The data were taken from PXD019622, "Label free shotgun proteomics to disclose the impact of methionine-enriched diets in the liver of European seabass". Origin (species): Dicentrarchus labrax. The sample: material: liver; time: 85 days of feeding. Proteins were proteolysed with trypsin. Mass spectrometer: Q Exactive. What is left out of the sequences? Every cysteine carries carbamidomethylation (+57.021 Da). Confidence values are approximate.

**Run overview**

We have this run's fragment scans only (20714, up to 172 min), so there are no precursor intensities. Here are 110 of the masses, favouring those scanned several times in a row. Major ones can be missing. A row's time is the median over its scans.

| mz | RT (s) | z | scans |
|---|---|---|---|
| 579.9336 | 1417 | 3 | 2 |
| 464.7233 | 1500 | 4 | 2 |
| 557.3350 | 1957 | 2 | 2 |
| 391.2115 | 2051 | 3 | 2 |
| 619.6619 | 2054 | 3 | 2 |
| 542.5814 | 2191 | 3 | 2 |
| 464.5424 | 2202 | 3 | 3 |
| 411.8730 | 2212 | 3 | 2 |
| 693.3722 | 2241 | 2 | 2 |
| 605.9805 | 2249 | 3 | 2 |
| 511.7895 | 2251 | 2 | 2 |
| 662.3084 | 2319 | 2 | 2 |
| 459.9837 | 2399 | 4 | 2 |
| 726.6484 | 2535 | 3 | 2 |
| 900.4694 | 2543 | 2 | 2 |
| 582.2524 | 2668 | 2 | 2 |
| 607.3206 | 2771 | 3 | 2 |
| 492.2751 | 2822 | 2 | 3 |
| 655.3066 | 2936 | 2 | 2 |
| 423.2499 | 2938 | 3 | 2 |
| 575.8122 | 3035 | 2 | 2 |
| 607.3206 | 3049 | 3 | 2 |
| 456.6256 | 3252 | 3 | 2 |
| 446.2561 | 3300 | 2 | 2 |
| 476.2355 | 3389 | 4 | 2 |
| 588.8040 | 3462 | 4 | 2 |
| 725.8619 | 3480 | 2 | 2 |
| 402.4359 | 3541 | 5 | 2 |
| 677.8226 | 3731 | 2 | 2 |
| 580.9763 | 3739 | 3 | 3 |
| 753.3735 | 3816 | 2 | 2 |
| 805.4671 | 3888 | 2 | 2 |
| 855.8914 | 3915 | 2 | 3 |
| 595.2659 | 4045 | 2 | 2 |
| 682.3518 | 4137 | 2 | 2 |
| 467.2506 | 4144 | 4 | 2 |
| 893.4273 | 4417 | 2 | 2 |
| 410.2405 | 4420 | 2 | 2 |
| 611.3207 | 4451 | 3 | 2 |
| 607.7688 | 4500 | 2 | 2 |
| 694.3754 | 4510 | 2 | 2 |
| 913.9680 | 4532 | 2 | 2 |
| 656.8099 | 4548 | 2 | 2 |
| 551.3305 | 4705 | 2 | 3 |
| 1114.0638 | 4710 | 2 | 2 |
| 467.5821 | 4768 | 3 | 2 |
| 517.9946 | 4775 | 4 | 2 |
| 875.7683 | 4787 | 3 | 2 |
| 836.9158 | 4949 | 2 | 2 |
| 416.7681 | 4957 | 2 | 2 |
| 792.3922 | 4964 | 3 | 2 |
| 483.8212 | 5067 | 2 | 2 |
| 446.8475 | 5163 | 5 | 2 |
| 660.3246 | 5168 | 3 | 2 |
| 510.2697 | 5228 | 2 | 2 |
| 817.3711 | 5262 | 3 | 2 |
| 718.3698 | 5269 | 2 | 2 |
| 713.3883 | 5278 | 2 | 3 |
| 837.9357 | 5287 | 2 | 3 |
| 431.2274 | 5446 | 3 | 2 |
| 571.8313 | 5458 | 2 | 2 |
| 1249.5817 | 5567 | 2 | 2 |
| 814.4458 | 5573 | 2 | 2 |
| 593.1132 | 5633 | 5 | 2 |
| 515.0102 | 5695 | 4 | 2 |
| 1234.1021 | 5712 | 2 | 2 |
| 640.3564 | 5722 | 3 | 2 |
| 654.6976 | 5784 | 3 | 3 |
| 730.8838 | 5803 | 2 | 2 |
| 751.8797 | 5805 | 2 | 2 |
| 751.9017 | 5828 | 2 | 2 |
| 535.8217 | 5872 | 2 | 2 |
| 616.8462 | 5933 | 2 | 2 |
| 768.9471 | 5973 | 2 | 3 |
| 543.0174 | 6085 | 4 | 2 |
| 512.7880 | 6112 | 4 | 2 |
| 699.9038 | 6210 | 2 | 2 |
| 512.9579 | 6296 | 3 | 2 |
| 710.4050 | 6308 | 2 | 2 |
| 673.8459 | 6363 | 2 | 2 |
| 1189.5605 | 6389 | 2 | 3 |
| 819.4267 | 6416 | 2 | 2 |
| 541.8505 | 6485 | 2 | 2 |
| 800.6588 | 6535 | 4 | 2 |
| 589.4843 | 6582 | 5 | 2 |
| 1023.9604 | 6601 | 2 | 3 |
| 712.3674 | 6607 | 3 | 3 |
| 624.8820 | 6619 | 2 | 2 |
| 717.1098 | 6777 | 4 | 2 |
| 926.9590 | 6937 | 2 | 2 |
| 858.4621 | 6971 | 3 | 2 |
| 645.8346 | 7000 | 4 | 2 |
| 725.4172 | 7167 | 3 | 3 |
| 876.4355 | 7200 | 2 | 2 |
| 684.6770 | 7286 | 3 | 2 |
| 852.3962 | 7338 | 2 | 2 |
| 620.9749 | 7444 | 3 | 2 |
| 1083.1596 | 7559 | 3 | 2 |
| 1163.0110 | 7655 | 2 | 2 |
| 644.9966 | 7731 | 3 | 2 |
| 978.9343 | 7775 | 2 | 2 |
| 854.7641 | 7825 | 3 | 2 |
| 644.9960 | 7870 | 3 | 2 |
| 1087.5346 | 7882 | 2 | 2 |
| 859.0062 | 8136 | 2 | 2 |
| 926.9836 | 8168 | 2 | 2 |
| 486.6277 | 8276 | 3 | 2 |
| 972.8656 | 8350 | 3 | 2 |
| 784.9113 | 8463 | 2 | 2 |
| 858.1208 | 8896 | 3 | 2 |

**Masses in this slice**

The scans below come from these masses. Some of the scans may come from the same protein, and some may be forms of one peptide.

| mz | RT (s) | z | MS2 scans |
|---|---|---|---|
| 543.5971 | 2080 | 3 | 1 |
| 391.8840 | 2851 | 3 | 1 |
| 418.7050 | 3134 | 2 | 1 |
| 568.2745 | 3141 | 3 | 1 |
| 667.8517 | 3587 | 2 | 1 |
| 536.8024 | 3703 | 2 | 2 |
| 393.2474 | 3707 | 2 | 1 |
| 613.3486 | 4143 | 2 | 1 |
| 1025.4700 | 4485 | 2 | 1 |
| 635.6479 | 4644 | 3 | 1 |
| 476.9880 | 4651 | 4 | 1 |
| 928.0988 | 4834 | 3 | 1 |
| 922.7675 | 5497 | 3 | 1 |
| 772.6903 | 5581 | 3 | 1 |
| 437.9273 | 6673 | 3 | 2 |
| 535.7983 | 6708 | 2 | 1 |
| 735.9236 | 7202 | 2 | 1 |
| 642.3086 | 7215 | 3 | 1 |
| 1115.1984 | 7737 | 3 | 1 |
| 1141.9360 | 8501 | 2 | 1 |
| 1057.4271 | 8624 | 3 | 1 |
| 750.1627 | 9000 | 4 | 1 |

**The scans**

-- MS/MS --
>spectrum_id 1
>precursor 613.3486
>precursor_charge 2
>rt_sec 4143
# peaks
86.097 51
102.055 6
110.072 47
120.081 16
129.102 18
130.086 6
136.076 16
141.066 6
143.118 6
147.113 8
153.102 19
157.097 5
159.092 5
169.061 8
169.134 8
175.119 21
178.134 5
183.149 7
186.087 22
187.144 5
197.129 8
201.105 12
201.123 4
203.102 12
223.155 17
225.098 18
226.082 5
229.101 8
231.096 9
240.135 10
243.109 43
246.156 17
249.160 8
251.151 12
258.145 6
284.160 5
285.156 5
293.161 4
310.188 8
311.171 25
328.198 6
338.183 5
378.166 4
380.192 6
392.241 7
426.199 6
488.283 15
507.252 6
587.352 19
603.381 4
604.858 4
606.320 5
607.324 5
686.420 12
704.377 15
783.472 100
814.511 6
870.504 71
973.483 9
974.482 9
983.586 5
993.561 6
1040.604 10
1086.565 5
Fragment assignments: 783.472 [y7]; 870.504 [y8]; 86.097 [immonium L/I]; 243.109 [b3]; 186.087 [b2]; 175.119 [y1]; 587.352 [y5]; 225.098 [b3-H2O]; 246.156 [y2]; 488.283 [y4]; 686.420 [y6]; 1040.604 [y10]; 240.135 [internal GLS-H2O]; 197.129 [internal PV]; 169.061 [b2-NH3]; 169.134 [internal PV-CO]; 392.241 [y7²⁺]; 426.199 [b5-NH3]; 258.145 [internal GLS]; 102.055 [immonium E]; 338.183 [b4-H2O]; 285.156 [internal NGL]; 226.082 [b3-NH3]; 284.160 [internal SPV]; 983.586 [y9]; 201.123 [internal LS]
Possible peptides:
* ANGLSPVVLEAR 99%

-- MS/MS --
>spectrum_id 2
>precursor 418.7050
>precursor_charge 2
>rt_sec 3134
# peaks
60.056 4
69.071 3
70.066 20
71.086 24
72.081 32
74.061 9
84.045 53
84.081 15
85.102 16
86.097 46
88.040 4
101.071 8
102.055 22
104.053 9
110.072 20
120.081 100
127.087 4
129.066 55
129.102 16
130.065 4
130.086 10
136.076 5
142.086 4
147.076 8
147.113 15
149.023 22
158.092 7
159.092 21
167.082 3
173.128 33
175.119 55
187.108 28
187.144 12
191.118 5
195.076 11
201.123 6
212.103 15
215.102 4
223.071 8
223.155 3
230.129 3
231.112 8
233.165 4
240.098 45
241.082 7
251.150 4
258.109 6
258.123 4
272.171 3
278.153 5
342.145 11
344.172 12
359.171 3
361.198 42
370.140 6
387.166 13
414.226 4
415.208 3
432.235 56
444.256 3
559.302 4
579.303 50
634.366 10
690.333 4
Fragment assignments: none
Possible peptides: no reliable match

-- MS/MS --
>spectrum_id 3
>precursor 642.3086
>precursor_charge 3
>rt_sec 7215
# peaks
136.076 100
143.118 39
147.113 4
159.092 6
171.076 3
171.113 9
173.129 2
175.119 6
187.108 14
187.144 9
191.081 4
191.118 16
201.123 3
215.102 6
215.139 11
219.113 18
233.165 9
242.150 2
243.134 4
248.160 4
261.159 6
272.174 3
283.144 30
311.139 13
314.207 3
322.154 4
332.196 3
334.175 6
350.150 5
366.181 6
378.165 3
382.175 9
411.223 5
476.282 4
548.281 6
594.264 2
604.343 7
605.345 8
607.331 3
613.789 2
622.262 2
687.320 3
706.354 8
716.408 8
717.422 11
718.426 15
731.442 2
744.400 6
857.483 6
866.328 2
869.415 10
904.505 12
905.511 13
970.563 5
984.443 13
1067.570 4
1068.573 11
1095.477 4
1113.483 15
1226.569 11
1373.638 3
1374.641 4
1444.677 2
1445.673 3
Fragment assignments: 136.076 [immonium Y]; 143.118 [a2]; 283.144 [internal YF-CO]; 219.113 [internal FA]; 191.118 [internal FA-CO]; 1113.483 [y9]; 311.139 [internal YF]; 984.443 [y8]; 215.139 [internal LE-CO]; 1226.569 [y10]; 869.415 [y7]; 171.113 [b2]; 233.165 [internal FL-CO]; 382.175 [internal YFA]; 706.354 [y6]; 366.181 [internal FAF]; 261.159 [internal FL]; 548.281 [y4]; 334.175 [b3]; 411.223 [y3]; 147.113 [y1]; 248.160 [y2]; 1095.477 [y9-H2O]; 243.134 [internal LE]; 1374.641 [y11 iso1]; 1373.638 [y11]; 332.196 [internal AFL]; 1445.673 [y12 iso1]; 687.320 [y11²⁺]; 1444.677 [y12]; 613.789 [y10²⁺]
Possible peptides:
* GIYFAFLEDYGTHYTK 99%

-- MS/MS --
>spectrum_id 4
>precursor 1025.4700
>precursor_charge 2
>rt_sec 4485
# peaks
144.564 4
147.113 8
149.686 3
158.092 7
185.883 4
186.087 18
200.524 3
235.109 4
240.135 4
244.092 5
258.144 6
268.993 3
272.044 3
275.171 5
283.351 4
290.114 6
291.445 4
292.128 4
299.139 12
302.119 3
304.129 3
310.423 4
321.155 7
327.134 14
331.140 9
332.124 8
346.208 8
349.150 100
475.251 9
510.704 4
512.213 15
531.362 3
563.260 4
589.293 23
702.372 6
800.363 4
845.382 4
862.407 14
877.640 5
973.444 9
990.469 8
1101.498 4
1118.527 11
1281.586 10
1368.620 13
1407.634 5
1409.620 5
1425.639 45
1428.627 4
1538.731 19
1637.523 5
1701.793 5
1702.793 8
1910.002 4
Fragment assignments: 349.150 [b3]; 1425.639 [y12]; 589.293 [y5]; 1538.731 [y13]; 186.087 [b2]; 512.213 [b4]; 862.407 [y7]; 327.134 [internal YY]; 1368.620 [y11]; 299.139 [internal YY-CO]; 1118.527 [y9]; 1281.586 [y10]; 331.140 [b3-H2O]; 973.444 [y8-NH3]; 475.251 [y4]; 332.124 [b3-NH3]; 346.208 [y3]; 147.113 [y1]; 990.469 [y8]; 1702.793 [y14 iso1]; 158.092 [a2]; 321.155 [a3]; 702.372 [y6]; 258.144 [y2-NH3]; 275.171 [y2]; 1701.793 [y14]; 244.092 [internal NE]; 1407.634 [y12-H2O]; 1101.498 [y9-NH3]; 292.128 [internal YQ]; 845.382 [y7-NH3]; 235.109 [internal AY]
Possible peptides:
* NAYYIGSYQQCINEAQK 99%

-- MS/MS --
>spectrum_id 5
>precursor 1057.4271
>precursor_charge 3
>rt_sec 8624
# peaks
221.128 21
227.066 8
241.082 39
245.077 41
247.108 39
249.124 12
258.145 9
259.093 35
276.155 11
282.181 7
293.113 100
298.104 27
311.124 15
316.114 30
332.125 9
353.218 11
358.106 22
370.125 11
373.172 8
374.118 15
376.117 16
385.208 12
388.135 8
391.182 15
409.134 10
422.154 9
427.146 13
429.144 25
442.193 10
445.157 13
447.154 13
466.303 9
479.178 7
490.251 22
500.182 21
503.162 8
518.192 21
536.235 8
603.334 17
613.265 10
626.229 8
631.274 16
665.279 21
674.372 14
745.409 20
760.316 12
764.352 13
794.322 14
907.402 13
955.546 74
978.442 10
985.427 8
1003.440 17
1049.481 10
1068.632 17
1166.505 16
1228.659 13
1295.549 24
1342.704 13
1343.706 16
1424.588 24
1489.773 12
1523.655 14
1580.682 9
Fragment assignments: 293.113 [y2-H2O]; 245.077 [b2]; 316.114 [internal EEG]; 298.104 [internal EEG-H2O]; 429.144 [b4-H2O]; 1424.588 [b12]; 1295.549 [b11]; 358.106 [b3-H2O]; 500.182 [b5-H2O]; 518.192 [b5]; 1003.440 [b9]; 376.117 [b3]; 1166.505 [b10]; 631.274 [b6]; 311.124 [y2]; 374.118 [internal DEE]; 1523.655 [b13]; 447.154 [b4]; 445.157 [internal EEEG]; 385.208 [internal AALE]; 760.316 [b7]; 370.125 [internal EEE-H2O]; 613.265 [b6-H2O]; 1580.682 [b14]; 422.154 [y3-H2O]; 503.162 [internal DEEE]; 388.135 [internal EEE]; 227.066 [b2-H2O]; 373.172 [internal EKD]; 536.235 [internal EKDY]; 626.229 [y5]; 985.427 [b9-H2O]; 479.178 [y4-H2O]
Possible peptides:
* EDMAALEKDYEEVGLDSFDEEEEGEEY 99%

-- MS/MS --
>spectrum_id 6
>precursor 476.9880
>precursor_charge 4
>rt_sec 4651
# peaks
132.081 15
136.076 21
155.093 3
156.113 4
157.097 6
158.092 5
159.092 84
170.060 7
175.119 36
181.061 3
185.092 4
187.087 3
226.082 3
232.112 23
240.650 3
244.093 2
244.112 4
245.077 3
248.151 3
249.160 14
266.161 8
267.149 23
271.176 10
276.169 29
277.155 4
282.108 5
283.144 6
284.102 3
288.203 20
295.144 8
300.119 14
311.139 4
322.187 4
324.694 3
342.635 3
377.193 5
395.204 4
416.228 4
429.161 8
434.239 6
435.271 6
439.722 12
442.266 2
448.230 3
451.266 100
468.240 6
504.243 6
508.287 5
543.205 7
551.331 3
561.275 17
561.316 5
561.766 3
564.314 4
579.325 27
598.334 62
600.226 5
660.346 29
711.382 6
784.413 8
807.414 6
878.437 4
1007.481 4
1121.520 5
Fragment assignments: 451.266 [y3]; 159.092 [immonium W]; 598.334 [y4]; 175.119 [y1]; 579.325 [b5]; 136.076 [immonium Y]; 288.203 [y2]; 249.160 [internal YI-CO]; 300.119 [internal PSD]; 439.722 [b8²⁺]; 271.176 [y2-NH3]; 784.413 [y5]; 266.161 [b2]; 429.161 [internal PSDE]; 543.205 [internal PSDEN]; 283.144 [internal FY-CO]; 504.243 [b9²⁺]; 157.097 [internal PS-CO]; 434.239 [y3-NH3]; 508.287 [b4]; 1121.520 [b10]; 282.108 [internal PSD-H2O]; 158.092 [y1-NH3]; 561.316 [b5-H2O]; 377.193 [b3-H2O]; 185.092 [internal PS]; 311.139 [internal FY]; 395.204 [b3]; 878.437 [b8]; 1007.481 [b9]; 277.155 [internal YI]; 245.077 [internal DE]; 248.151 [b2-H2O]; 226.082 [internal EN-H2O]; 551.331 [a5]; 244.093 [internal EN]; 442.266 [internal KELA]
Possible peptides:
* HKELAPSDENWFYIR 99%

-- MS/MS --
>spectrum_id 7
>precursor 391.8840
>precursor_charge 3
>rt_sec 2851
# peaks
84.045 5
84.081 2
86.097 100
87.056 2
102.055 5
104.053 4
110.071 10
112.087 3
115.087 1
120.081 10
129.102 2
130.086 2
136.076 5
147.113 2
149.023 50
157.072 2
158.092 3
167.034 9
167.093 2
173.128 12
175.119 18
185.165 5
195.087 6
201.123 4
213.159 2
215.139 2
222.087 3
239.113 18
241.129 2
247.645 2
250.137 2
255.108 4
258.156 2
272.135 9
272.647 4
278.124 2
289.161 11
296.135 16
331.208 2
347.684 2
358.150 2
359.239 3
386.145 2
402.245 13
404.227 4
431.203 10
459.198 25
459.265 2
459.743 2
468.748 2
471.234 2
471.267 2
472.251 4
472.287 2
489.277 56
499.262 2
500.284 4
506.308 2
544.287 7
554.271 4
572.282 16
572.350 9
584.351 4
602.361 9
Fragment assignments: 86.097 [immonium L/I]; 489.277 [y4]; 459.198 [b4]; 239.113 [b2]; 175.119 [y1]; 572.282 [b5]; 296.135 [b3]; 402.245 [y3]; 173.128 [internal LS-CO]; 289.161 [y2]; 110.071 [immonium H]; 431.203 [a4]; 602.361 [y5]; 272.135 [y2-NH3]; 544.287 [a5]; 195.087 [internal HG]; 136.076 [immonium Y]; 201.123 [internal LS]; 472.251 [y4-NH3]; 554.271 [b5-H2O]; 584.351 [y5-H2O]; 158.092 [y1-NH3]; 112.087 [immonium R-NH3]; 87.056 [immonium N]; 471.267 [y4-H2O]; 459.265 [y8-H2O²⁺]; 167.093 [internal HG-CO]; 358.150 [internal HGY]; 278.124 [b3-H2O]; 471.234 [internal HGYI]
Possible peptides:
* THGYILSLNR 99%

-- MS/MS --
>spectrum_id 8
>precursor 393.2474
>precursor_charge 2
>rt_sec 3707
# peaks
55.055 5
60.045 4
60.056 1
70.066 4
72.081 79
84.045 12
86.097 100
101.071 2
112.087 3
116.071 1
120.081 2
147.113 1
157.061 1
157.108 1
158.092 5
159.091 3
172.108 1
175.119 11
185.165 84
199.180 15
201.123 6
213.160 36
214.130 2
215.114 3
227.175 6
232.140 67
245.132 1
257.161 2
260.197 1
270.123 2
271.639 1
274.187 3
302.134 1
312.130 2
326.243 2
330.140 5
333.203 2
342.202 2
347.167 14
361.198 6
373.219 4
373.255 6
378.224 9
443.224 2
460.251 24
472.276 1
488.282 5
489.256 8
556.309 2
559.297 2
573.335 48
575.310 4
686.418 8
Fragment assignments: 86.097 [immonium L/I]; 185.165 [a2]; 72.081 [immonium V]; 232.140 [y2]; 573.335 [y5]; 213.160 [b2]; 460.251 [y4]; 199.180 [internal LL-CO]; 347.167 [y3]; 175.119 [y1]; 686.418 [y6]; 227.175 [internal LL]; 158.092 [y1-NH3]; 330.140 [y3-NH3]; 215.114 [y2-NH3]; 112.087 [immonium R-NH3]; 326.243 [b3]; 214.130 [y2-H2O]; 342.202 [internal LLD]; 556.309 [y5-NH3]; 443.224 [y4-NH3]; 157.108 [y1-H2O]
Possible peptides:
* VLLLDGR 99%

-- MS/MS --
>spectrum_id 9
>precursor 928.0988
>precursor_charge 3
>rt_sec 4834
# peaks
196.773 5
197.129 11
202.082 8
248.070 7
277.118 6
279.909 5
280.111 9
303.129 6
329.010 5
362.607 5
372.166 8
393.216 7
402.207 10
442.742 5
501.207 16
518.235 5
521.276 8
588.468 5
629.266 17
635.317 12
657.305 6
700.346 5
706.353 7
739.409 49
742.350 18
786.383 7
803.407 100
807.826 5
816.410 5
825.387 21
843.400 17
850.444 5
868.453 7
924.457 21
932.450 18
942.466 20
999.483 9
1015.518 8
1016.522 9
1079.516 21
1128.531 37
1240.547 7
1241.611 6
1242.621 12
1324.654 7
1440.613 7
Fragment assignments: 803.407 [y7]; 739.409 [y7-CH4SO]; 1128.531 [b10]; 825.387 [b7-H2O]; 924.457 [b8-H2O]; 1079.516 [y9]; 942.466 [b8]; 742.350 [b6]; 932.450 [y8]; 629.266 [b5]; 843.400 [b7]; 501.207 [b4]; 635.317 [y5]; 402.207 [y7²⁺]; 999.483 [b9]; 1016.522 [y9-CH4SO iso1]; 372.166 [b3]; 521.276 [y4]; 202.082 [internal NS]; 1015.518 [y9-CH4SO]; 868.453 [y8-CH4SO]; 706.353 [y6]; 786.383 [y7-NH3]; 1324.654 [b12-H2O]; 393.216 [y3]; 1440.613 [y12]; 248.070 [internal SC]; 277.118 [internal FE]; 657.305 [internal PANQM(+15.99)V]; 1241.611 [b11]; 303.129 [internal TNS]
Possible peptides:
* AYHEQLTVGEITNSCFEPANQM(+15.99)VK 99%

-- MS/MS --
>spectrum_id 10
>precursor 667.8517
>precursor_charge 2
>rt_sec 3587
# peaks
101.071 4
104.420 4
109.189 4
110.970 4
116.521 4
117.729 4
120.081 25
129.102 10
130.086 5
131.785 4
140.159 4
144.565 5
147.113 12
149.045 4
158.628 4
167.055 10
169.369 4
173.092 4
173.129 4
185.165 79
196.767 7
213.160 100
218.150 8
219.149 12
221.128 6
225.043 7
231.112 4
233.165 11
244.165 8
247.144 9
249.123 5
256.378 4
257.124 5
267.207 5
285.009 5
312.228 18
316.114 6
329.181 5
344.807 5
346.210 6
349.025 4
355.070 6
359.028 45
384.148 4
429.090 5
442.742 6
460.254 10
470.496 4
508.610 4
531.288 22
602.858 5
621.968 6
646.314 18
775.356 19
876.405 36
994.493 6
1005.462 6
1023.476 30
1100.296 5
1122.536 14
Fragment assignments: 213.160 [b2]; 185.165 [a2]; 876.405 [y8]; 1023.476 [y9]; 120.081 [immonium F]; 531.288 [y5]; 775.356 [y7]; 646.314 [y6]; 312.228 [b3]; 1122.536 [y10]; 147.113 [y1]; 219.149 [internal VF-CO]; 129.102 [y1-H2O]; 460.254 [y4]; 247.144 [internal VF]; 218.150 [y2]; 1005.462 [y9-H2O]; 346.210 [y3]; 316.114 [internal EDA]; 221.128 [internal FT-CO]; 329.181 [y3-NH3]; 130.086 [y1-NH3]; 249.123 [internal FT]; 231.112 [internal FT-H2O]; 101.071 [immonium Q]
Possible peptides:
* VLVFTEDANQAK 99%

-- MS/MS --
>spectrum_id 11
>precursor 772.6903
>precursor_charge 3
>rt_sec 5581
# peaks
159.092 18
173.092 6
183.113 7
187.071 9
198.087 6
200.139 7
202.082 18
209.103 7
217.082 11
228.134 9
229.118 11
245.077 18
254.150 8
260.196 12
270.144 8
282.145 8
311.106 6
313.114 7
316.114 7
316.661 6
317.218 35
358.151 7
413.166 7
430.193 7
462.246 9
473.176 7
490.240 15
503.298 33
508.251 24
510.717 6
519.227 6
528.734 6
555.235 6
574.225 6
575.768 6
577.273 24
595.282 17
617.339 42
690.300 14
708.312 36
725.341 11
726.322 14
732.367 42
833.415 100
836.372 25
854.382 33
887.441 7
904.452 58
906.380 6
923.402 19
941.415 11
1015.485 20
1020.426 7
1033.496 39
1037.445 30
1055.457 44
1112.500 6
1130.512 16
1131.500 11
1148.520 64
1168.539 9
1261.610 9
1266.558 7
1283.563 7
Fragment assignments: 833.415 [y7]; 1148.520 [y10]; 904.452 [y8]; 1055.457 [b10]; 617.339 [y5]; 732.367 [y6]; 1033.496 [y9]; 708.312 [b7-H2O]; 317.218 [y3]; 854.382 [b8]; 503.298 [y4]; 1037.445 [b10-H2O]; 836.372 [b8-H2O]; 577.273 [b6-H2O]; 508.251 [b5]; 1015.485 [y9-H2O]; 923.402 [b9-H2O]; 245.077 [internal DE]; 159.092 [immonium W]; 202.082 [internal SN]; 595.282 [b6]; 1130.512 [y10-H2O]; 490.240 [b5-H2O]; 726.322 [b7]; 260.196 [y2]; 1131.500 [y10-NH3]; 217.082 [internal TD]; 229.118 [internal LD]; 941.415 [b9]; 187.071 [b2]; 1261.610 [y11]; 228.134 [internal NL]; 1168.539 [b11]; 282.145 [b3-H2O]; 473.176 [internal DNWG]; 1283.563 [b12]; 1020.426 [b19-NH3²⁺]; 316.114 [internal DEA]; 430.193 [internal SNLD]; 200.139 [internal NL-CO]; 358.151 [internal NWG]; 209.103 [internal AH]; 519.227 [b10-H2O²⁺]; 575.768 [b11-H2O²⁺]; 173.092 [internal AT]
Possible peptides:
* EGIAHSMQSNLDEATDNWGIK 99%

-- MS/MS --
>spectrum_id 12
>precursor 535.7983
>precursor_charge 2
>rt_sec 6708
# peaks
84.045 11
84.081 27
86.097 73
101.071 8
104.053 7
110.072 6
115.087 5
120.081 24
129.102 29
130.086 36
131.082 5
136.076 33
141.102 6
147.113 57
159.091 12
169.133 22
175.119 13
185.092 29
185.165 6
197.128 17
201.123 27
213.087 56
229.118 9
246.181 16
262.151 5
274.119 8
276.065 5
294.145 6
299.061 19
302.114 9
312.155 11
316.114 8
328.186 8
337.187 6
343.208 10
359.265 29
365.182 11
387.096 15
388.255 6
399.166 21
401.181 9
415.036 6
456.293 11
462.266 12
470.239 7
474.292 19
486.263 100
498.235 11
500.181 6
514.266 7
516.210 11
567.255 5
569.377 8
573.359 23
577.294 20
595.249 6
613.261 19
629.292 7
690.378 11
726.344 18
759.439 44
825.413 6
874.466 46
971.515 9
Fragment assignments: 486.263 [y8²⁺]; 86.097 [immonium L/I]; 147.113 [y1]; 213.087 [internal PD]; 874.466 [y7]; 759.439 [y6]; 130.086 [y1-NH3]; 359.265 [y3]; 185.092 [internal PD-CO]; 129.102 [y1-H2O]; 84.081 [immonium K-NH3]; 201.123 [internal DL-CO]; 573.359 [y5]; 169.133 [a2]; 399.166 [internal PDW]; 613.261 [internal PDWVD]; 474.292 [y4]; 726.344 [internal PDWVDL]; 197.128 [b2]; 246.181 [y2]; 159.091 [immonium W]; 312.155 [b3]; 516.210 [internal DWVD]; 498.235 [b4]; 401.181 [internal DWV]; 302.114 [internal DW]; 971.515 [y8]; 229.118 [internal DL]; 274.119 [internal DW-CO]; 328.186 [internal VDL]; 514.266 [internal WVDL]; 470.239 [a4]; 294.145 [b3-H2O]; 825.413 [b7]
Possible peptides:
* VPDWVDLVK 99%

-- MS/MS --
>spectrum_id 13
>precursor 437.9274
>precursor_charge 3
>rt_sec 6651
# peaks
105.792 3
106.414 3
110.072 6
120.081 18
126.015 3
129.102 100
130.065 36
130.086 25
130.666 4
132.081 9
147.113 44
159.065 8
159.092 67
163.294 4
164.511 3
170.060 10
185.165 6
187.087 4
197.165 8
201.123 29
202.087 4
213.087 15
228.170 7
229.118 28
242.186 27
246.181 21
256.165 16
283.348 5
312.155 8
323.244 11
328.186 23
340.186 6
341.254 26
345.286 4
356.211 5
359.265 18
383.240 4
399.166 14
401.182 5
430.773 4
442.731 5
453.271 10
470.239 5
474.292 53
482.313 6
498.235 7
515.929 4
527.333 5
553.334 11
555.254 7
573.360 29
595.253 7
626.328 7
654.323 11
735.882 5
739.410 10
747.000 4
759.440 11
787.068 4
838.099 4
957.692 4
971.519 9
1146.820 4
Relative to scan 12, the neutral mass is about 241.18 Da heavier. The peaks in common include that scan's y1, y2, y3, y4, y5, y6 and y8. Shifted by that mass: scan 12's b3 to 553.334 (b5 here), b4 to 739.410 (b6 here).
Fragment assignments: 129.102 [y1-H2O]; 159.092 [immonium W]; 474.292 [y4]; 147.113 [y1]; 201.123 [internal DL-CO]; 573.360 [y5]; 229.118 [internal DL]; 242.186 [b2]; 341.254 [b3]; 130.086 [y1-NH3]; 328.186 [internal VDL]; 246.181 [y2]; 359.265 [y3]; 213.087 [internal PD]; 399.166 [internal PDW]; 553.334 [b5]; 759.440 [y6]; 323.244 [b3-H2O]; 739.410 [b6]; 971.519 [y8]; 312.155 [internal VPD]; 498.235 [internal VPDW]; 228.170 [y2-H2O]; 401.182 [internal DWV]
Possible peptides:
* LKVPDWVDLVK 99%

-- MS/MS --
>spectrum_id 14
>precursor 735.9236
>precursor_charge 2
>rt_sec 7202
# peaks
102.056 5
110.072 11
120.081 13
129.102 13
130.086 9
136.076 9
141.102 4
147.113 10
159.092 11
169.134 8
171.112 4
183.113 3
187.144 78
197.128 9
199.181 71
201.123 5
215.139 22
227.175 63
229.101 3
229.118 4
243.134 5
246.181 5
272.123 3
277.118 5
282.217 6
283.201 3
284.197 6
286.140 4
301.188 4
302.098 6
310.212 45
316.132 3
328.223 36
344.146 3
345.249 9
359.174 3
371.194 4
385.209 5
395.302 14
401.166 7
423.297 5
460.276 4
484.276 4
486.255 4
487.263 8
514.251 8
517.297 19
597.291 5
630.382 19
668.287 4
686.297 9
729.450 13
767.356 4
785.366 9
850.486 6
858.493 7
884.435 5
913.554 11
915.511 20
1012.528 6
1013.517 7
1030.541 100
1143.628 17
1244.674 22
Fragment assignments: 1030.541 [y10]; 187.144 [internal LT-CO]; 199.181 [a2]; 227.175 [b2]; 310.212 [b3-H2O]; 328.223 [b3]; 215.139 [internal LT]; 1244.674 [y12]; 915.511 [y9]; 517.297 [y5]; 630.382 [y6]; 1143.628 [y11]; 729.450 [y7]; 129.102 [y1-H2O]; 147.113 [y1]; 345.249 [y3]; 197.128 [internal LT-H2O]; 130.086 [y1-NH3]; 858.493 [y8]; 401.166 [internal N(+0.98)GEV]; 1013.517 [y10-NH3]; 302.098 [internal N(+0.98)GE]; 1012.528 [y10-H2O]; 246.181 [y2]; 423.297 [b4-H2O]; 385.209 [internal VLGD]; 201.123 [internal IN(+0.98)-CO]; 102.056 [immonium E]; 371.194 [internal GDVV]; 460.276 [y4]; 229.118 [internal IN(+0.98)]; 171.112 [internal LG]; 286.140 [internal IN(+0.98)G]; 272.123 [internal GDV]
Possible peptides:
* LLTIN(+0.98)GEVLGDVVK 99%

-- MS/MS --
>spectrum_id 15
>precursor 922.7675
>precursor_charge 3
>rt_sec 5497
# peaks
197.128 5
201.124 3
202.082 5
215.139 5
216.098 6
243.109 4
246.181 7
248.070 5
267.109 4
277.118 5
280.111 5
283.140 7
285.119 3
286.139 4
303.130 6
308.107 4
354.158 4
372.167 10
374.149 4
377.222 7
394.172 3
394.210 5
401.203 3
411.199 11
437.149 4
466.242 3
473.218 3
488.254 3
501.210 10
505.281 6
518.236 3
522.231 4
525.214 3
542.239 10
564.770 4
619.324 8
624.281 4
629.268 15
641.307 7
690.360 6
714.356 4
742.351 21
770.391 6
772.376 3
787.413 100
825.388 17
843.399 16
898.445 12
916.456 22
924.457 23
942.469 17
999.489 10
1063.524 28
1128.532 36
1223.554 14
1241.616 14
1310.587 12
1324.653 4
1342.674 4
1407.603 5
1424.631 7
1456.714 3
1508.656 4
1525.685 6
Against scan 9, the neutral mass is about 15.99 Da lighter. The peaks in common include scan 9's b4, b5, b6, b7, b8, b9, b10 and b11. Moved by the same mass: that scan's y3 to 377.222, y4 to 505.281, y5 to 619.324, y6 to 690.360, y7 to 787.413.
Fragment assignments: 787.413 [y7]; 1128.532 [b10]; 1063.524 [y9]; 924.457 [b8-H2O]; 916.456 [y8]; 742.351 [b6]; 825.388 [b7-H2O]; 942.469 [b8]; 843.399 [b7]; 629.268 [b5]; 1241.616 [b11]; 1223.554 [y10]; 898.445 [y8-H2O]; 1310.587 [y11]; 411.199 [internal PANQ]; 372.167 [b3]; 501.210 [b4]; 999.489 [b9]; 542.239 [internal PANQM]; 619.324 [y5]; 1424.631 [y12]; 641.307 [internal PANQMV]; 283.140 [internal PAN]; 377.222 [y3]; 246.181 [y2]; 1525.685 [y13]; 505.281 [y4]; 690.360 [y6]; 770.391 [y7-NH3]; 303.130 [internal TNS]; 216.098 [internal TN]; 277.118 [internal FE]; 248.070 [internal SC]; 394.210 [y7²⁺]; 215.139 [internal LT]; 280.111 [internal CF-CO]; 1407.603 [y12-NH3]; 202.082 [internal NS]; 197.128 [internal LT-H2O]; 714.356 [a6]; 1342.674 [b12]; 243.109 [internal NQ]; 1508.656 [y13-NH3]; 354.158 [b3-H2O]; 308.107 [internal CF]; 267.109 [internal HE]; 374.149 [internal NQM]; 286.139 [internal VGE]; 437.149 [internal CFE]; 1324.653 [b12-H2O]; 564.770 [b10²⁺]; 488.254 [y4-NH3]; 285.119 [internal TNS-H2O]; 201.124 [internal TV]; 401.203 [internal GEIT]; 473.218 [a4]; 1456.714 [b13]; 772.376 [b14²⁺]
Possible peptides:
* AYHEQLTVGEITNSCFEPANQMVK 99%

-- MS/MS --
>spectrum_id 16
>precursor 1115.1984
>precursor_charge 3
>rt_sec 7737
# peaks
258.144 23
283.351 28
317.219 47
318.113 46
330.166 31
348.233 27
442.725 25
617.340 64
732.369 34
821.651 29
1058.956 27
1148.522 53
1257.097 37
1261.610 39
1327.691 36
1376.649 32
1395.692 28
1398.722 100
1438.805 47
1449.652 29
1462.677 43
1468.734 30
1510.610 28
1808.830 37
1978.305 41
Compared with scan 11, this peptide measures about 1027.52 Da heavier. The peaks in common include scan 11's y3, y5, y6, y10 and y11.
Fragment assignments: 1398.722 [b13]; 617.340 [y5]; 1148.522 [y10]; 317.219 [y3]; 1462.677 [y13]; 1261.610 [y11]; 1808.830 [y16]; 1327.691 [b12]; 732.369 [y6]; 330.166 [internal LSE]
Possible peptides:
* NLSELLSDREGIAHSMQSNLDEATDNWGIK 90%

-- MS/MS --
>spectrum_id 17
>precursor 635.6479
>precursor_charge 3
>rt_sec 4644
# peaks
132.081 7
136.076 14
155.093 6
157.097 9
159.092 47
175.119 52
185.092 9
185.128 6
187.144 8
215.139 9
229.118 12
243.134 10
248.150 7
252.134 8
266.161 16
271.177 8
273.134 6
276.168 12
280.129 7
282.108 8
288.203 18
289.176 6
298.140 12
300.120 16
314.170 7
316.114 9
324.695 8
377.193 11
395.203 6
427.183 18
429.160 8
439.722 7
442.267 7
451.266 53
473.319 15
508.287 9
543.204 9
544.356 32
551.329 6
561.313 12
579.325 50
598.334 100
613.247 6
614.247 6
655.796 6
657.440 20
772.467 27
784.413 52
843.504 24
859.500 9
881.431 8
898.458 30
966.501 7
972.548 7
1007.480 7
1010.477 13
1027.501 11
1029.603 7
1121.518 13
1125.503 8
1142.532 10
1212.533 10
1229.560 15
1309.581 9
The same neutral mass as scan 6, at another charge and at about the same time. Shared peaks include scan 6's b8²⁺, b9, b10, y1, y2, y3, y4 and y5.
Fragment assignments: 598.334 [y4]; 451.266 [y3]; 784.413 [y5]; 175.119 [y1]; 579.325 [b5]; 159.092 [immonium W]; 898.458 [y6]; 288.203 [y2]; 266.161 [b2]; 300.120 [internal PSD]; 1229.560 [y9]; 136.076 [immonium Y]; 1121.518 [b10]; 1010.477 [y7-NH3]; 561.313 [b5-H2O]; 377.193 [b3-H2O]; 1027.501 [y7]; 1212.533 [y9-NH3]; 243.134 [internal EL]; 1142.532 [y8]; 215.139 [internal EL-CO]; 543.204 [internal PSDEN]; 508.287 [b4]; 185.092 [internal PS]; 157.097 [internal PS-CO]; 1309.581 [y10-NH3]; 271.177 [y2-NH3]; 1125.503 [y8-NH3]; 881.431 [y6-NH3]; 282.108 [internal PSD-H2O]; 429.160 [internal PSDE]; 442.267 [internal KELA]; 1007.480 [b9]; 248.150 [b2-H2O]; 439.722 [b8²⁺]; 314.170 [internal ELA]; 395.203 [b3]; 185.128 [internal LA]; 551.329 [a5]
Possible peptides:
* HKELAPSDENWFYIR 99%

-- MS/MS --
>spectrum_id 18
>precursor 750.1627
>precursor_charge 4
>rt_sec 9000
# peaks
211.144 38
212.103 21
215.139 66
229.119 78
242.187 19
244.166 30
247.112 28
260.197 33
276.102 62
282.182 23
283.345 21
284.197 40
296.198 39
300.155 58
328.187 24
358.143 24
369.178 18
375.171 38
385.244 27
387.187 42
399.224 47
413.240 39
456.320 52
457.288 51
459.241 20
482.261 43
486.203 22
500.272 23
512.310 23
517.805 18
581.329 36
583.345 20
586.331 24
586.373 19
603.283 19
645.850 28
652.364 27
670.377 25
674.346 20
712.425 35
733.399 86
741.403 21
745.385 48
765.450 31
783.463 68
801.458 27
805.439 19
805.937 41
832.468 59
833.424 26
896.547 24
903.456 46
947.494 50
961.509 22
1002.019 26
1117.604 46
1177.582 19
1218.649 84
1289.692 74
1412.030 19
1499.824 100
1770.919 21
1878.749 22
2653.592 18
Fragment assignments: none
Possible peptides: none found

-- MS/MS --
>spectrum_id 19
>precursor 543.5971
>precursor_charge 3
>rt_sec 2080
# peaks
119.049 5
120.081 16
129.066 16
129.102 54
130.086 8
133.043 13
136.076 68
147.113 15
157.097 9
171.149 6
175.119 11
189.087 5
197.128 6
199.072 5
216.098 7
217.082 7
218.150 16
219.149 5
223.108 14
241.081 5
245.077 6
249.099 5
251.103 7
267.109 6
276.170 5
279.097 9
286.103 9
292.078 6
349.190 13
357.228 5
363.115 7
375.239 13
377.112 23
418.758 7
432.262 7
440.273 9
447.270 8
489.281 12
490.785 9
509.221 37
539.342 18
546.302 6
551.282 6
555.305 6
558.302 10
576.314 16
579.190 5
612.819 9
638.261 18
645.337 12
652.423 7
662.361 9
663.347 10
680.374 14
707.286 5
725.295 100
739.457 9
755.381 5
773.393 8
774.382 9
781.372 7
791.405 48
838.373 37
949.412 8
Fragment assignments: 725.295 [y6]; 129.102 [y1-H2O]; 791.405 [b8]; 509.221 [y4]; 838.373 [y7]; 377.112 [internal SEC]; 638.261 [y5]; 120.081 [immonium F]; 576.314 [b6]; 218.150 [y2]; 147.113 [y1]; 133.043 [immonium C(cam)]; 349.190 [y3]; 375.239 [b3]; 489.281 [b5]; 645.337 [b7-H2O]; 558.302 [b6-H2O]; 663.347 [b7]; 157.097 [internal VG]; 774.382 [b8-NH3]; 949.412 [y8-NH3]; 130.086 [y1-NH3]; 773.393 [b8-H2O]; 217.082 [internal SE]; 363.115 [internal CMA]; 216.098 [internal SQ]; 432.262 [b4]; 292.078 [internal CM]; 189.087 [internal SE-CO]; 357.228 [b3-H2O]; 276.170 [b2]; 707.286 [y6-H2O]; 199.072 [internal SE-H2O]
Possible peptides:
* KFVGGSSQISECMAK 99%

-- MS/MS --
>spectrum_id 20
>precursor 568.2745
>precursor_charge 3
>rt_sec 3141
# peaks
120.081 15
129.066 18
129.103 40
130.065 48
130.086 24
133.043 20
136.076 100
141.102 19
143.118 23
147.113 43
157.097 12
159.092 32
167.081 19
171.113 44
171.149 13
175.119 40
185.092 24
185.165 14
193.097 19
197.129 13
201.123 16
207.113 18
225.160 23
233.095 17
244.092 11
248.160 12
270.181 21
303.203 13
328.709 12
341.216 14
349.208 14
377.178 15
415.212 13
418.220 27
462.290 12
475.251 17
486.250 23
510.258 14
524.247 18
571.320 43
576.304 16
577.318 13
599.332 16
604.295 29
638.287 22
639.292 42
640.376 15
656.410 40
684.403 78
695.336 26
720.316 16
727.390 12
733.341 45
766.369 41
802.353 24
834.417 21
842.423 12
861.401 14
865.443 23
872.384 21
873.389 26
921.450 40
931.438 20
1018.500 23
Fragment assignments: 733.341 [b5]; 147.113 [y1]; 129.103 [y1-H2O]; 159.092 [immonium W]; 604.295 [b4]; 418.220 [b3]; 130.086 [y1-NH3]; 486.250 [y4]; 576.304 [a4]; 599.332 [y5]; 120.081 [immonium F]; 861.401 [b6]; 415.212 [y3]; 727.390 [y6]; 842.423 [y7]
Possible peptides:
* RFNWEQDQIAHMK 99%

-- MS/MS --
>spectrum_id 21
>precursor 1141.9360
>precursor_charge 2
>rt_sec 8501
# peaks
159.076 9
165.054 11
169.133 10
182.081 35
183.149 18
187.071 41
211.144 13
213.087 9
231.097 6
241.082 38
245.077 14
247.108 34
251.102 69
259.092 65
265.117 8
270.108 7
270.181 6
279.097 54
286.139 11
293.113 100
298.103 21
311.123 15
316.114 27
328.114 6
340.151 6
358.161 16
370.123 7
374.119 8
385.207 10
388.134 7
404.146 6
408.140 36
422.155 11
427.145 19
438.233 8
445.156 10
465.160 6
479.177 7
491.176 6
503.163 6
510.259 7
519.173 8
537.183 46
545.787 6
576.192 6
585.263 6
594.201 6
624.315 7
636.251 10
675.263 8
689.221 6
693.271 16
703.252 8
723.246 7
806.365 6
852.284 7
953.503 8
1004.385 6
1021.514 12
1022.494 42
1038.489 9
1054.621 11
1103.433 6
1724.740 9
Relative to scan 5, the neutral mass is about 887.40 Da lighter. Recurring here: scan 5's y2. Shifted by that mass: that scan's b10 to 279.097 (b2 here), b11 to 408.140 (b3 here), b12 to 537.183 (b4 here), b13 to 636.251 (b5 here), b14 to 693.271 (b6 here).
Fragment assignments: 293.113 [y2-H2O]; 251.102 [a2]; 279.097 [b2]; 537.183 [b4]; 408.140 [b3]; 182.081 [y1]; 316.114 [internal EEG]; 298.103 [internal EEG-H2O]; 693.271 [b6]; 358.161 [internal EEV]; 311.123 [y2]; 422.155 [y3-H2O]; 286.139 [internal EVG]; 385.207 [internal VGLD]; 636.251 [b5]; 445.156 [internal EEEG]; 519.173 [b4-H2O]; 675.263 [b6-H2O]; 374.119 [internal DEE]; 370.123 [internal EEE-H2O]; 479.177 [y4-H2O]; 388.134 [internal EEE]; 270.181 [internal VGL]; 465.160 [internal DSFD]; 340.151 [internal EEV-H2O]; 503.163 [internal DEEE]
Possible peptides:
* DYEEVGLDSFDEEEEGEEY 90%

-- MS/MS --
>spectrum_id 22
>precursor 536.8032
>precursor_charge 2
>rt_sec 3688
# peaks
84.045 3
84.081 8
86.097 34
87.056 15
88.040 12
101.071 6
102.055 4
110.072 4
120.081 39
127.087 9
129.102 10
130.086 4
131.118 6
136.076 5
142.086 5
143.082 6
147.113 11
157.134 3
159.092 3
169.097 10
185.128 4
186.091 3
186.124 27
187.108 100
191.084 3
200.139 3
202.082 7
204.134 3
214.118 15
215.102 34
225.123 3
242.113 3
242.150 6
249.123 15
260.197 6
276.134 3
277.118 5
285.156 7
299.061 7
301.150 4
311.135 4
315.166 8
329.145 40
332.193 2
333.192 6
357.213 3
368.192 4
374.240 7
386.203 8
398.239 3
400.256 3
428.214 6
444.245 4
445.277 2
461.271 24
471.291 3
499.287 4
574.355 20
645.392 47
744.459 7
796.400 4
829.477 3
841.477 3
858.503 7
Fragment assignments: 187.108 [a2]; 645.392 [y6]; 329.145 [b3]; 86.097 [immonium L/I]; 215.102 [b2]; 186.124 [internal VN-CO]; 461.271 [y4]; 574.355 [y5]; 87.056 [immonium N]; 214.118 [internal VN]; 88.040 [a1]; 147.113 [y1]; 129.102 [y1-H2O]; 84.081 [immonium K-NH3]; 315.166 [internal ISN]; 386.203 [internal AISN]; 858.503 [y8]; 202.082 [internal SN]; 744.459 [y7]; 374.240 [y3]; 285.156 [internal NVA]; 260.197 [y2]; 428.214 [b4]; 301.150 [a3]; 444.245 [y4-NH3]; 130.086 [y1-NH3]; 185.128 [internal AI]; 311.135 [b3-H2O]; 157.134 [internal AI-CO]; 357.213 [y3-NH3]; 841.477 [y8-NH3]; 398.239 [internal NVAI]
Possible peptides:
* DVNVAISNIK 99%

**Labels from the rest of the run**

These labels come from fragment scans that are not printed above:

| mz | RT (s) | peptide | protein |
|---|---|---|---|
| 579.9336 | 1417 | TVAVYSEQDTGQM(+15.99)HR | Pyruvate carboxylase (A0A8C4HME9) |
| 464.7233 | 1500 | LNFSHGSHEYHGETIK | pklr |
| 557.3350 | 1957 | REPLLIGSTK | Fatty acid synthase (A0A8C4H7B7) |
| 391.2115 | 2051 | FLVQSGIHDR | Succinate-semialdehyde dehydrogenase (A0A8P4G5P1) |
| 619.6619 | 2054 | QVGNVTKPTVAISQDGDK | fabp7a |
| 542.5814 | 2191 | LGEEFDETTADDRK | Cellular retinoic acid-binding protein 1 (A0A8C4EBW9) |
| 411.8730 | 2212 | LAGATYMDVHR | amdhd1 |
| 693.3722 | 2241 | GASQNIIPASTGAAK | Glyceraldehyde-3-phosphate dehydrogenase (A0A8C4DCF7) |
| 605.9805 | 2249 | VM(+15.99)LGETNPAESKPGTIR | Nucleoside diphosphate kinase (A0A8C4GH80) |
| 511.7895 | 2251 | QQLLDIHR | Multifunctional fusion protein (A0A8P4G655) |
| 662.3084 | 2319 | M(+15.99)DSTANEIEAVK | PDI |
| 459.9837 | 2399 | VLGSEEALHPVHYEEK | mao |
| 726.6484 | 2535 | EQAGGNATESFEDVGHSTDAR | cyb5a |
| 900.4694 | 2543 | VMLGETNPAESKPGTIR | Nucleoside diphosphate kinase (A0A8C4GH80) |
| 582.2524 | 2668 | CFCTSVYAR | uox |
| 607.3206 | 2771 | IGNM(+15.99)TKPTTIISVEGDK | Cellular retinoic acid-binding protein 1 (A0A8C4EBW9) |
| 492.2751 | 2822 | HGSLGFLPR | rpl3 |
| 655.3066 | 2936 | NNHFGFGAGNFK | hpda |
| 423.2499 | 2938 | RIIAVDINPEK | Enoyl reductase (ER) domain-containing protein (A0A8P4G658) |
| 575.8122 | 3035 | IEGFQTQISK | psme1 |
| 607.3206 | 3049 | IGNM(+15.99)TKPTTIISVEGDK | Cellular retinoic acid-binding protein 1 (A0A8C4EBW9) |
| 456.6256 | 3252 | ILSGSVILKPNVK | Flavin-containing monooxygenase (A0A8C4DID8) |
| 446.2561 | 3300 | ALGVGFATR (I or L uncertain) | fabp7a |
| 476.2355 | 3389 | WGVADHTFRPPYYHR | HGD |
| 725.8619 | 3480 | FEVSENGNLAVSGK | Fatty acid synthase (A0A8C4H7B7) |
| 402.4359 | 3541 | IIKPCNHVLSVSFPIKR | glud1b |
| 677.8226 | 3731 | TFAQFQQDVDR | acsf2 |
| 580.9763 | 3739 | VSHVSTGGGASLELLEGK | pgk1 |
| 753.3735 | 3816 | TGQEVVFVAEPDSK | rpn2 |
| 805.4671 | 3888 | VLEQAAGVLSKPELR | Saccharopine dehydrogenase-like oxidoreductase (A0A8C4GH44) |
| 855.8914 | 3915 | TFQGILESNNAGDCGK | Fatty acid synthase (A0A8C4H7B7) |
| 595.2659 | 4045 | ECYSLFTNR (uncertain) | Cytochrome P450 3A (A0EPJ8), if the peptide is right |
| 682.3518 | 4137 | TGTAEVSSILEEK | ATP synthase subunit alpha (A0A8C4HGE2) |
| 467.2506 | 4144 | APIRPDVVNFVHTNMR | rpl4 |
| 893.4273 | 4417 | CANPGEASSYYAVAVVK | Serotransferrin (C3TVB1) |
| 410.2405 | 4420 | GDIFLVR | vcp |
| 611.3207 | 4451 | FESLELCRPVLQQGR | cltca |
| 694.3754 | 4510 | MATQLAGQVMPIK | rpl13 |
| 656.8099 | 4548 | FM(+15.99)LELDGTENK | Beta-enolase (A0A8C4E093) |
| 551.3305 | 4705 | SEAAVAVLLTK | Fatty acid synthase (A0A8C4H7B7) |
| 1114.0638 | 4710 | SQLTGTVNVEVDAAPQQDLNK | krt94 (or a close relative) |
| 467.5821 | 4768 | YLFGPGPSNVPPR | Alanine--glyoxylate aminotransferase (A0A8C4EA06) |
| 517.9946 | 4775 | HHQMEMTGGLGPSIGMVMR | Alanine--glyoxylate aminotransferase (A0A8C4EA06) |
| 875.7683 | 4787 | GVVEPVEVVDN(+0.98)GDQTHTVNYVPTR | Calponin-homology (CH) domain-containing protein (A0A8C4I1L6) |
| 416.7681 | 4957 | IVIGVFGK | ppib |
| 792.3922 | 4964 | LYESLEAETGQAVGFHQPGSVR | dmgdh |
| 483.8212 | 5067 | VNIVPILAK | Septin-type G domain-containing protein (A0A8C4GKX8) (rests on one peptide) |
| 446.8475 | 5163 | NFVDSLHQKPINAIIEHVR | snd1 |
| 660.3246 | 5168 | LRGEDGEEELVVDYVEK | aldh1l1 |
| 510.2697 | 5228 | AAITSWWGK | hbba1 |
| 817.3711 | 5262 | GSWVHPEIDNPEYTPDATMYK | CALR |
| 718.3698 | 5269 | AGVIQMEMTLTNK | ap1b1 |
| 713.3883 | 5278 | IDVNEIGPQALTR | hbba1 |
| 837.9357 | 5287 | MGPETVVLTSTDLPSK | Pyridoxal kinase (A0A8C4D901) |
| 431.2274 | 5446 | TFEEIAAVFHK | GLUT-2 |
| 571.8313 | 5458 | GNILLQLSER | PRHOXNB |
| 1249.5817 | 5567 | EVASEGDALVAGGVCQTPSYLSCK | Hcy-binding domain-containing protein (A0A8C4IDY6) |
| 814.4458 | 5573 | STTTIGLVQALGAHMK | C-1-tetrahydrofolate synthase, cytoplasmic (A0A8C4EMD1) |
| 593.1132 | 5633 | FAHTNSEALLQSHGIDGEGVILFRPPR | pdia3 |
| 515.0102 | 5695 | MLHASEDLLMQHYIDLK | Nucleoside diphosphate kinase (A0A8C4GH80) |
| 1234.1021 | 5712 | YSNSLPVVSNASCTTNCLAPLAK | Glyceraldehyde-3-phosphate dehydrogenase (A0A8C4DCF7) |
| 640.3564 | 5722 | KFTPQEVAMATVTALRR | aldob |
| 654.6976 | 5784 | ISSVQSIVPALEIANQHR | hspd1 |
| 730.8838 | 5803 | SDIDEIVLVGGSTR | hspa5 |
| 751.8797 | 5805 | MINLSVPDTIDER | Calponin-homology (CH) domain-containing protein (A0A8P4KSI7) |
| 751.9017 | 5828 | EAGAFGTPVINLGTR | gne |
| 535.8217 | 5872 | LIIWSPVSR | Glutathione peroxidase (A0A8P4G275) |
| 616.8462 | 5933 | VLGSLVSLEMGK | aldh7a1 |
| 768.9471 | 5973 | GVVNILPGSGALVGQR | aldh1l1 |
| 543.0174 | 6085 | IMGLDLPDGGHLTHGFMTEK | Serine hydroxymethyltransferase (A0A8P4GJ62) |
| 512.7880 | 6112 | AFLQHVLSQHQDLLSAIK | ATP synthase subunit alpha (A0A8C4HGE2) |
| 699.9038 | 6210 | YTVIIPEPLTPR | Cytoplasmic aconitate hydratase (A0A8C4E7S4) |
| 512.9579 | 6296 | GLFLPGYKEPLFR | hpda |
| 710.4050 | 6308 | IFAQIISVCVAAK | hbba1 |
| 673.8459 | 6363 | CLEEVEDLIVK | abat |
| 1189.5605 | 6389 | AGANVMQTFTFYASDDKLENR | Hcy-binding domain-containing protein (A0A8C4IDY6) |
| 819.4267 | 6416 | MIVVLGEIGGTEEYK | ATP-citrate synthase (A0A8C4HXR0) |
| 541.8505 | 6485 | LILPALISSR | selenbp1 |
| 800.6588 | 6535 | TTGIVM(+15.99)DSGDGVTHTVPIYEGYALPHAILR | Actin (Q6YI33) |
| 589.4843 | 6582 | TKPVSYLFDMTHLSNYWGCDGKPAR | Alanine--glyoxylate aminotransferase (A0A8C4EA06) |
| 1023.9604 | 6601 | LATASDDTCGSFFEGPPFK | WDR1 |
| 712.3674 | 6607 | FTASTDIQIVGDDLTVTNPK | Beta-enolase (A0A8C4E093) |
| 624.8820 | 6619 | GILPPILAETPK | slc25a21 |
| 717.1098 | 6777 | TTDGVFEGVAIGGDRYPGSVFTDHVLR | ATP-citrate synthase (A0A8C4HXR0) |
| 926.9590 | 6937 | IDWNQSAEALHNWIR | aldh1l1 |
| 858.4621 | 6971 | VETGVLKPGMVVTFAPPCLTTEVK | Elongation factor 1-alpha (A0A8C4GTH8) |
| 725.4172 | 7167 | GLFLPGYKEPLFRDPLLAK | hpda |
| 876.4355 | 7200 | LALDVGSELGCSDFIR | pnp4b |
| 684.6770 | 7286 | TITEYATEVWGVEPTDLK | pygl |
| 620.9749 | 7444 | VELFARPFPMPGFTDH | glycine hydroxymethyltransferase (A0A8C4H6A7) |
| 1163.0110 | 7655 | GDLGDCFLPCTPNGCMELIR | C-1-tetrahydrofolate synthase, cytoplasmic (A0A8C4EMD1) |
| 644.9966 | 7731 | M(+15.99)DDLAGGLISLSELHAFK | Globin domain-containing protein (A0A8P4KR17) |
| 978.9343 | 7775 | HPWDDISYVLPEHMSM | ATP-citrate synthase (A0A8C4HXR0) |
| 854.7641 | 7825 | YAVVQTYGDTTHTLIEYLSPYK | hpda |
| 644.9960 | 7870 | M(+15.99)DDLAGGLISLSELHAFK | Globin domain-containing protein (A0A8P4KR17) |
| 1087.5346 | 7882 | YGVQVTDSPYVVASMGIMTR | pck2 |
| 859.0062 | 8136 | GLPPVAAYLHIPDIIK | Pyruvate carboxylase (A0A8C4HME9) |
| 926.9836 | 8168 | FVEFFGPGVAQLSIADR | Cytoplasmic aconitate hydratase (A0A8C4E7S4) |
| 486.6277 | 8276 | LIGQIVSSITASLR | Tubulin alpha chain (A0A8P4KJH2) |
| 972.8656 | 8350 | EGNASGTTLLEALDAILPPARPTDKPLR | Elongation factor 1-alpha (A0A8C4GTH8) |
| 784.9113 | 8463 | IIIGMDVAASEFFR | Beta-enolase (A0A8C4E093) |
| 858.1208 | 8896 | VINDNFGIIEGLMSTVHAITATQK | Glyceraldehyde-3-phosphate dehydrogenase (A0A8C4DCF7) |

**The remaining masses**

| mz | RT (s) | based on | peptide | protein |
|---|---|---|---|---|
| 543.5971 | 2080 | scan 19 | KFVGGSSQISECMAK | mao |
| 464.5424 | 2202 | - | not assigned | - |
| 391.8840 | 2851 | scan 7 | THGYILSLNR | Cystatin fetuin-B-type domain-containing protein (A0A8C4H277) |
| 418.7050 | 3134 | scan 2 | not assigned | - |
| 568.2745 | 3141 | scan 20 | RFNWEQDQIAHMK | abcf2b |
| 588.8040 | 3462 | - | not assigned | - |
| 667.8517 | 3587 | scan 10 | VLVFTEDANQAK | mrpl1 |
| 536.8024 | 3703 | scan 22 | DVNVAISNIK | Tubulin alpha chain (A0A8C4IV72) |
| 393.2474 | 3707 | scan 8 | VLLLDGR | Large ribosomal subunit protein uL13 (A0A8C4DAL9) |
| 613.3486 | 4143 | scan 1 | ANGLSPVVLEAR | mao |
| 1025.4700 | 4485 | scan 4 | NAYYIGSYQQCINEAQK | Coatomer subunit epsilon (A0A8C4HGC4) |
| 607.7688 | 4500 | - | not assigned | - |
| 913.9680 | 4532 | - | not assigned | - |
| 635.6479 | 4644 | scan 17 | HKELAPSDENWFYIR | Small ribosomal subunit protein eS19 (A0A8P4JYT0) |
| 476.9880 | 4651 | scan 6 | HKELAPSDENWFYIR | Small ribosomal subunit protein eS19 (A0A8P4JYT0) |
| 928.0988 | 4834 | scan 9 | AYHEQLTVGEITNSCFEPANQM(+15.99)VK | Tubulin alpha chain (A0A8C4IV72) |
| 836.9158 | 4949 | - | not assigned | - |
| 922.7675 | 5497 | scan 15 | AYHEQLTVGEITNSCFEPANQMVK | Tubulin alpha chain (A0A8C4IV72) |
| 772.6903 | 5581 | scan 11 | EGIAHSMQSNLDEATDNWGIK | a variant or close relative of stom |
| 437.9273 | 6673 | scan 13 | LKVPDWVDLVK | Small ribosomal subunit protein eS19 (A0A8P4JYT0) |
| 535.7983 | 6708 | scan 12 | VPDWVDLVK | Small ribosomal subunit protein eS19 (A0A8P4JYT0) |
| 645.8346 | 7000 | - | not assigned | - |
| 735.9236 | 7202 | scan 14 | LLTIN(+0.98)GEVLGDVVK | Complement component 5 (A0A8P4K0Z8) |
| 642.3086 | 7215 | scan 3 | GIYFAFLEDYGTHYTK | Complement component C9 (A0A8C4F532) |
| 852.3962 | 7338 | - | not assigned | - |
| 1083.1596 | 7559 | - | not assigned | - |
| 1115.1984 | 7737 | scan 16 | NLSELLSDREGIAHSMQSNLDEATDNWGIK | a variant or close relative of stom |
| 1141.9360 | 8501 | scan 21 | DYEEVGLDSFDEEEEGEEY | Tubulin alpha chain (A0A8C4IV72) |
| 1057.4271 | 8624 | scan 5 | EDMAALEKDYEEVGLDSFDEEEEGEEY | Tubulin alpha chain (A0A8C4IV72) |
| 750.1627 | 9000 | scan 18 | not assigned | - |

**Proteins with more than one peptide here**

- Scans 1 and 19: 2 peptides of Amine oxidase (mao, A0A8P4KMH3). These scans cover residues 28-39 and 212-226 of its 524 residues.
- Scans 5, 9, 15, 21 and 22: 4 peptides of Tubulin alpha chain (LOC127378933, A0A8C4IV72). These scans cover residues 286-309, 332-341 and 428-454 of its 454 residues.
- Scans 6, 12, 13 and 17: 3 peptides of Small ribosomal subunit protein eS19 (A0A8P4JYT0). These scans cover residues 94-104 and 108-122 of its 212 residues.
- Scans 11 and 16: 2 peptides of Stomatin (stom, A0A8P4GFI2) or of its close relatives.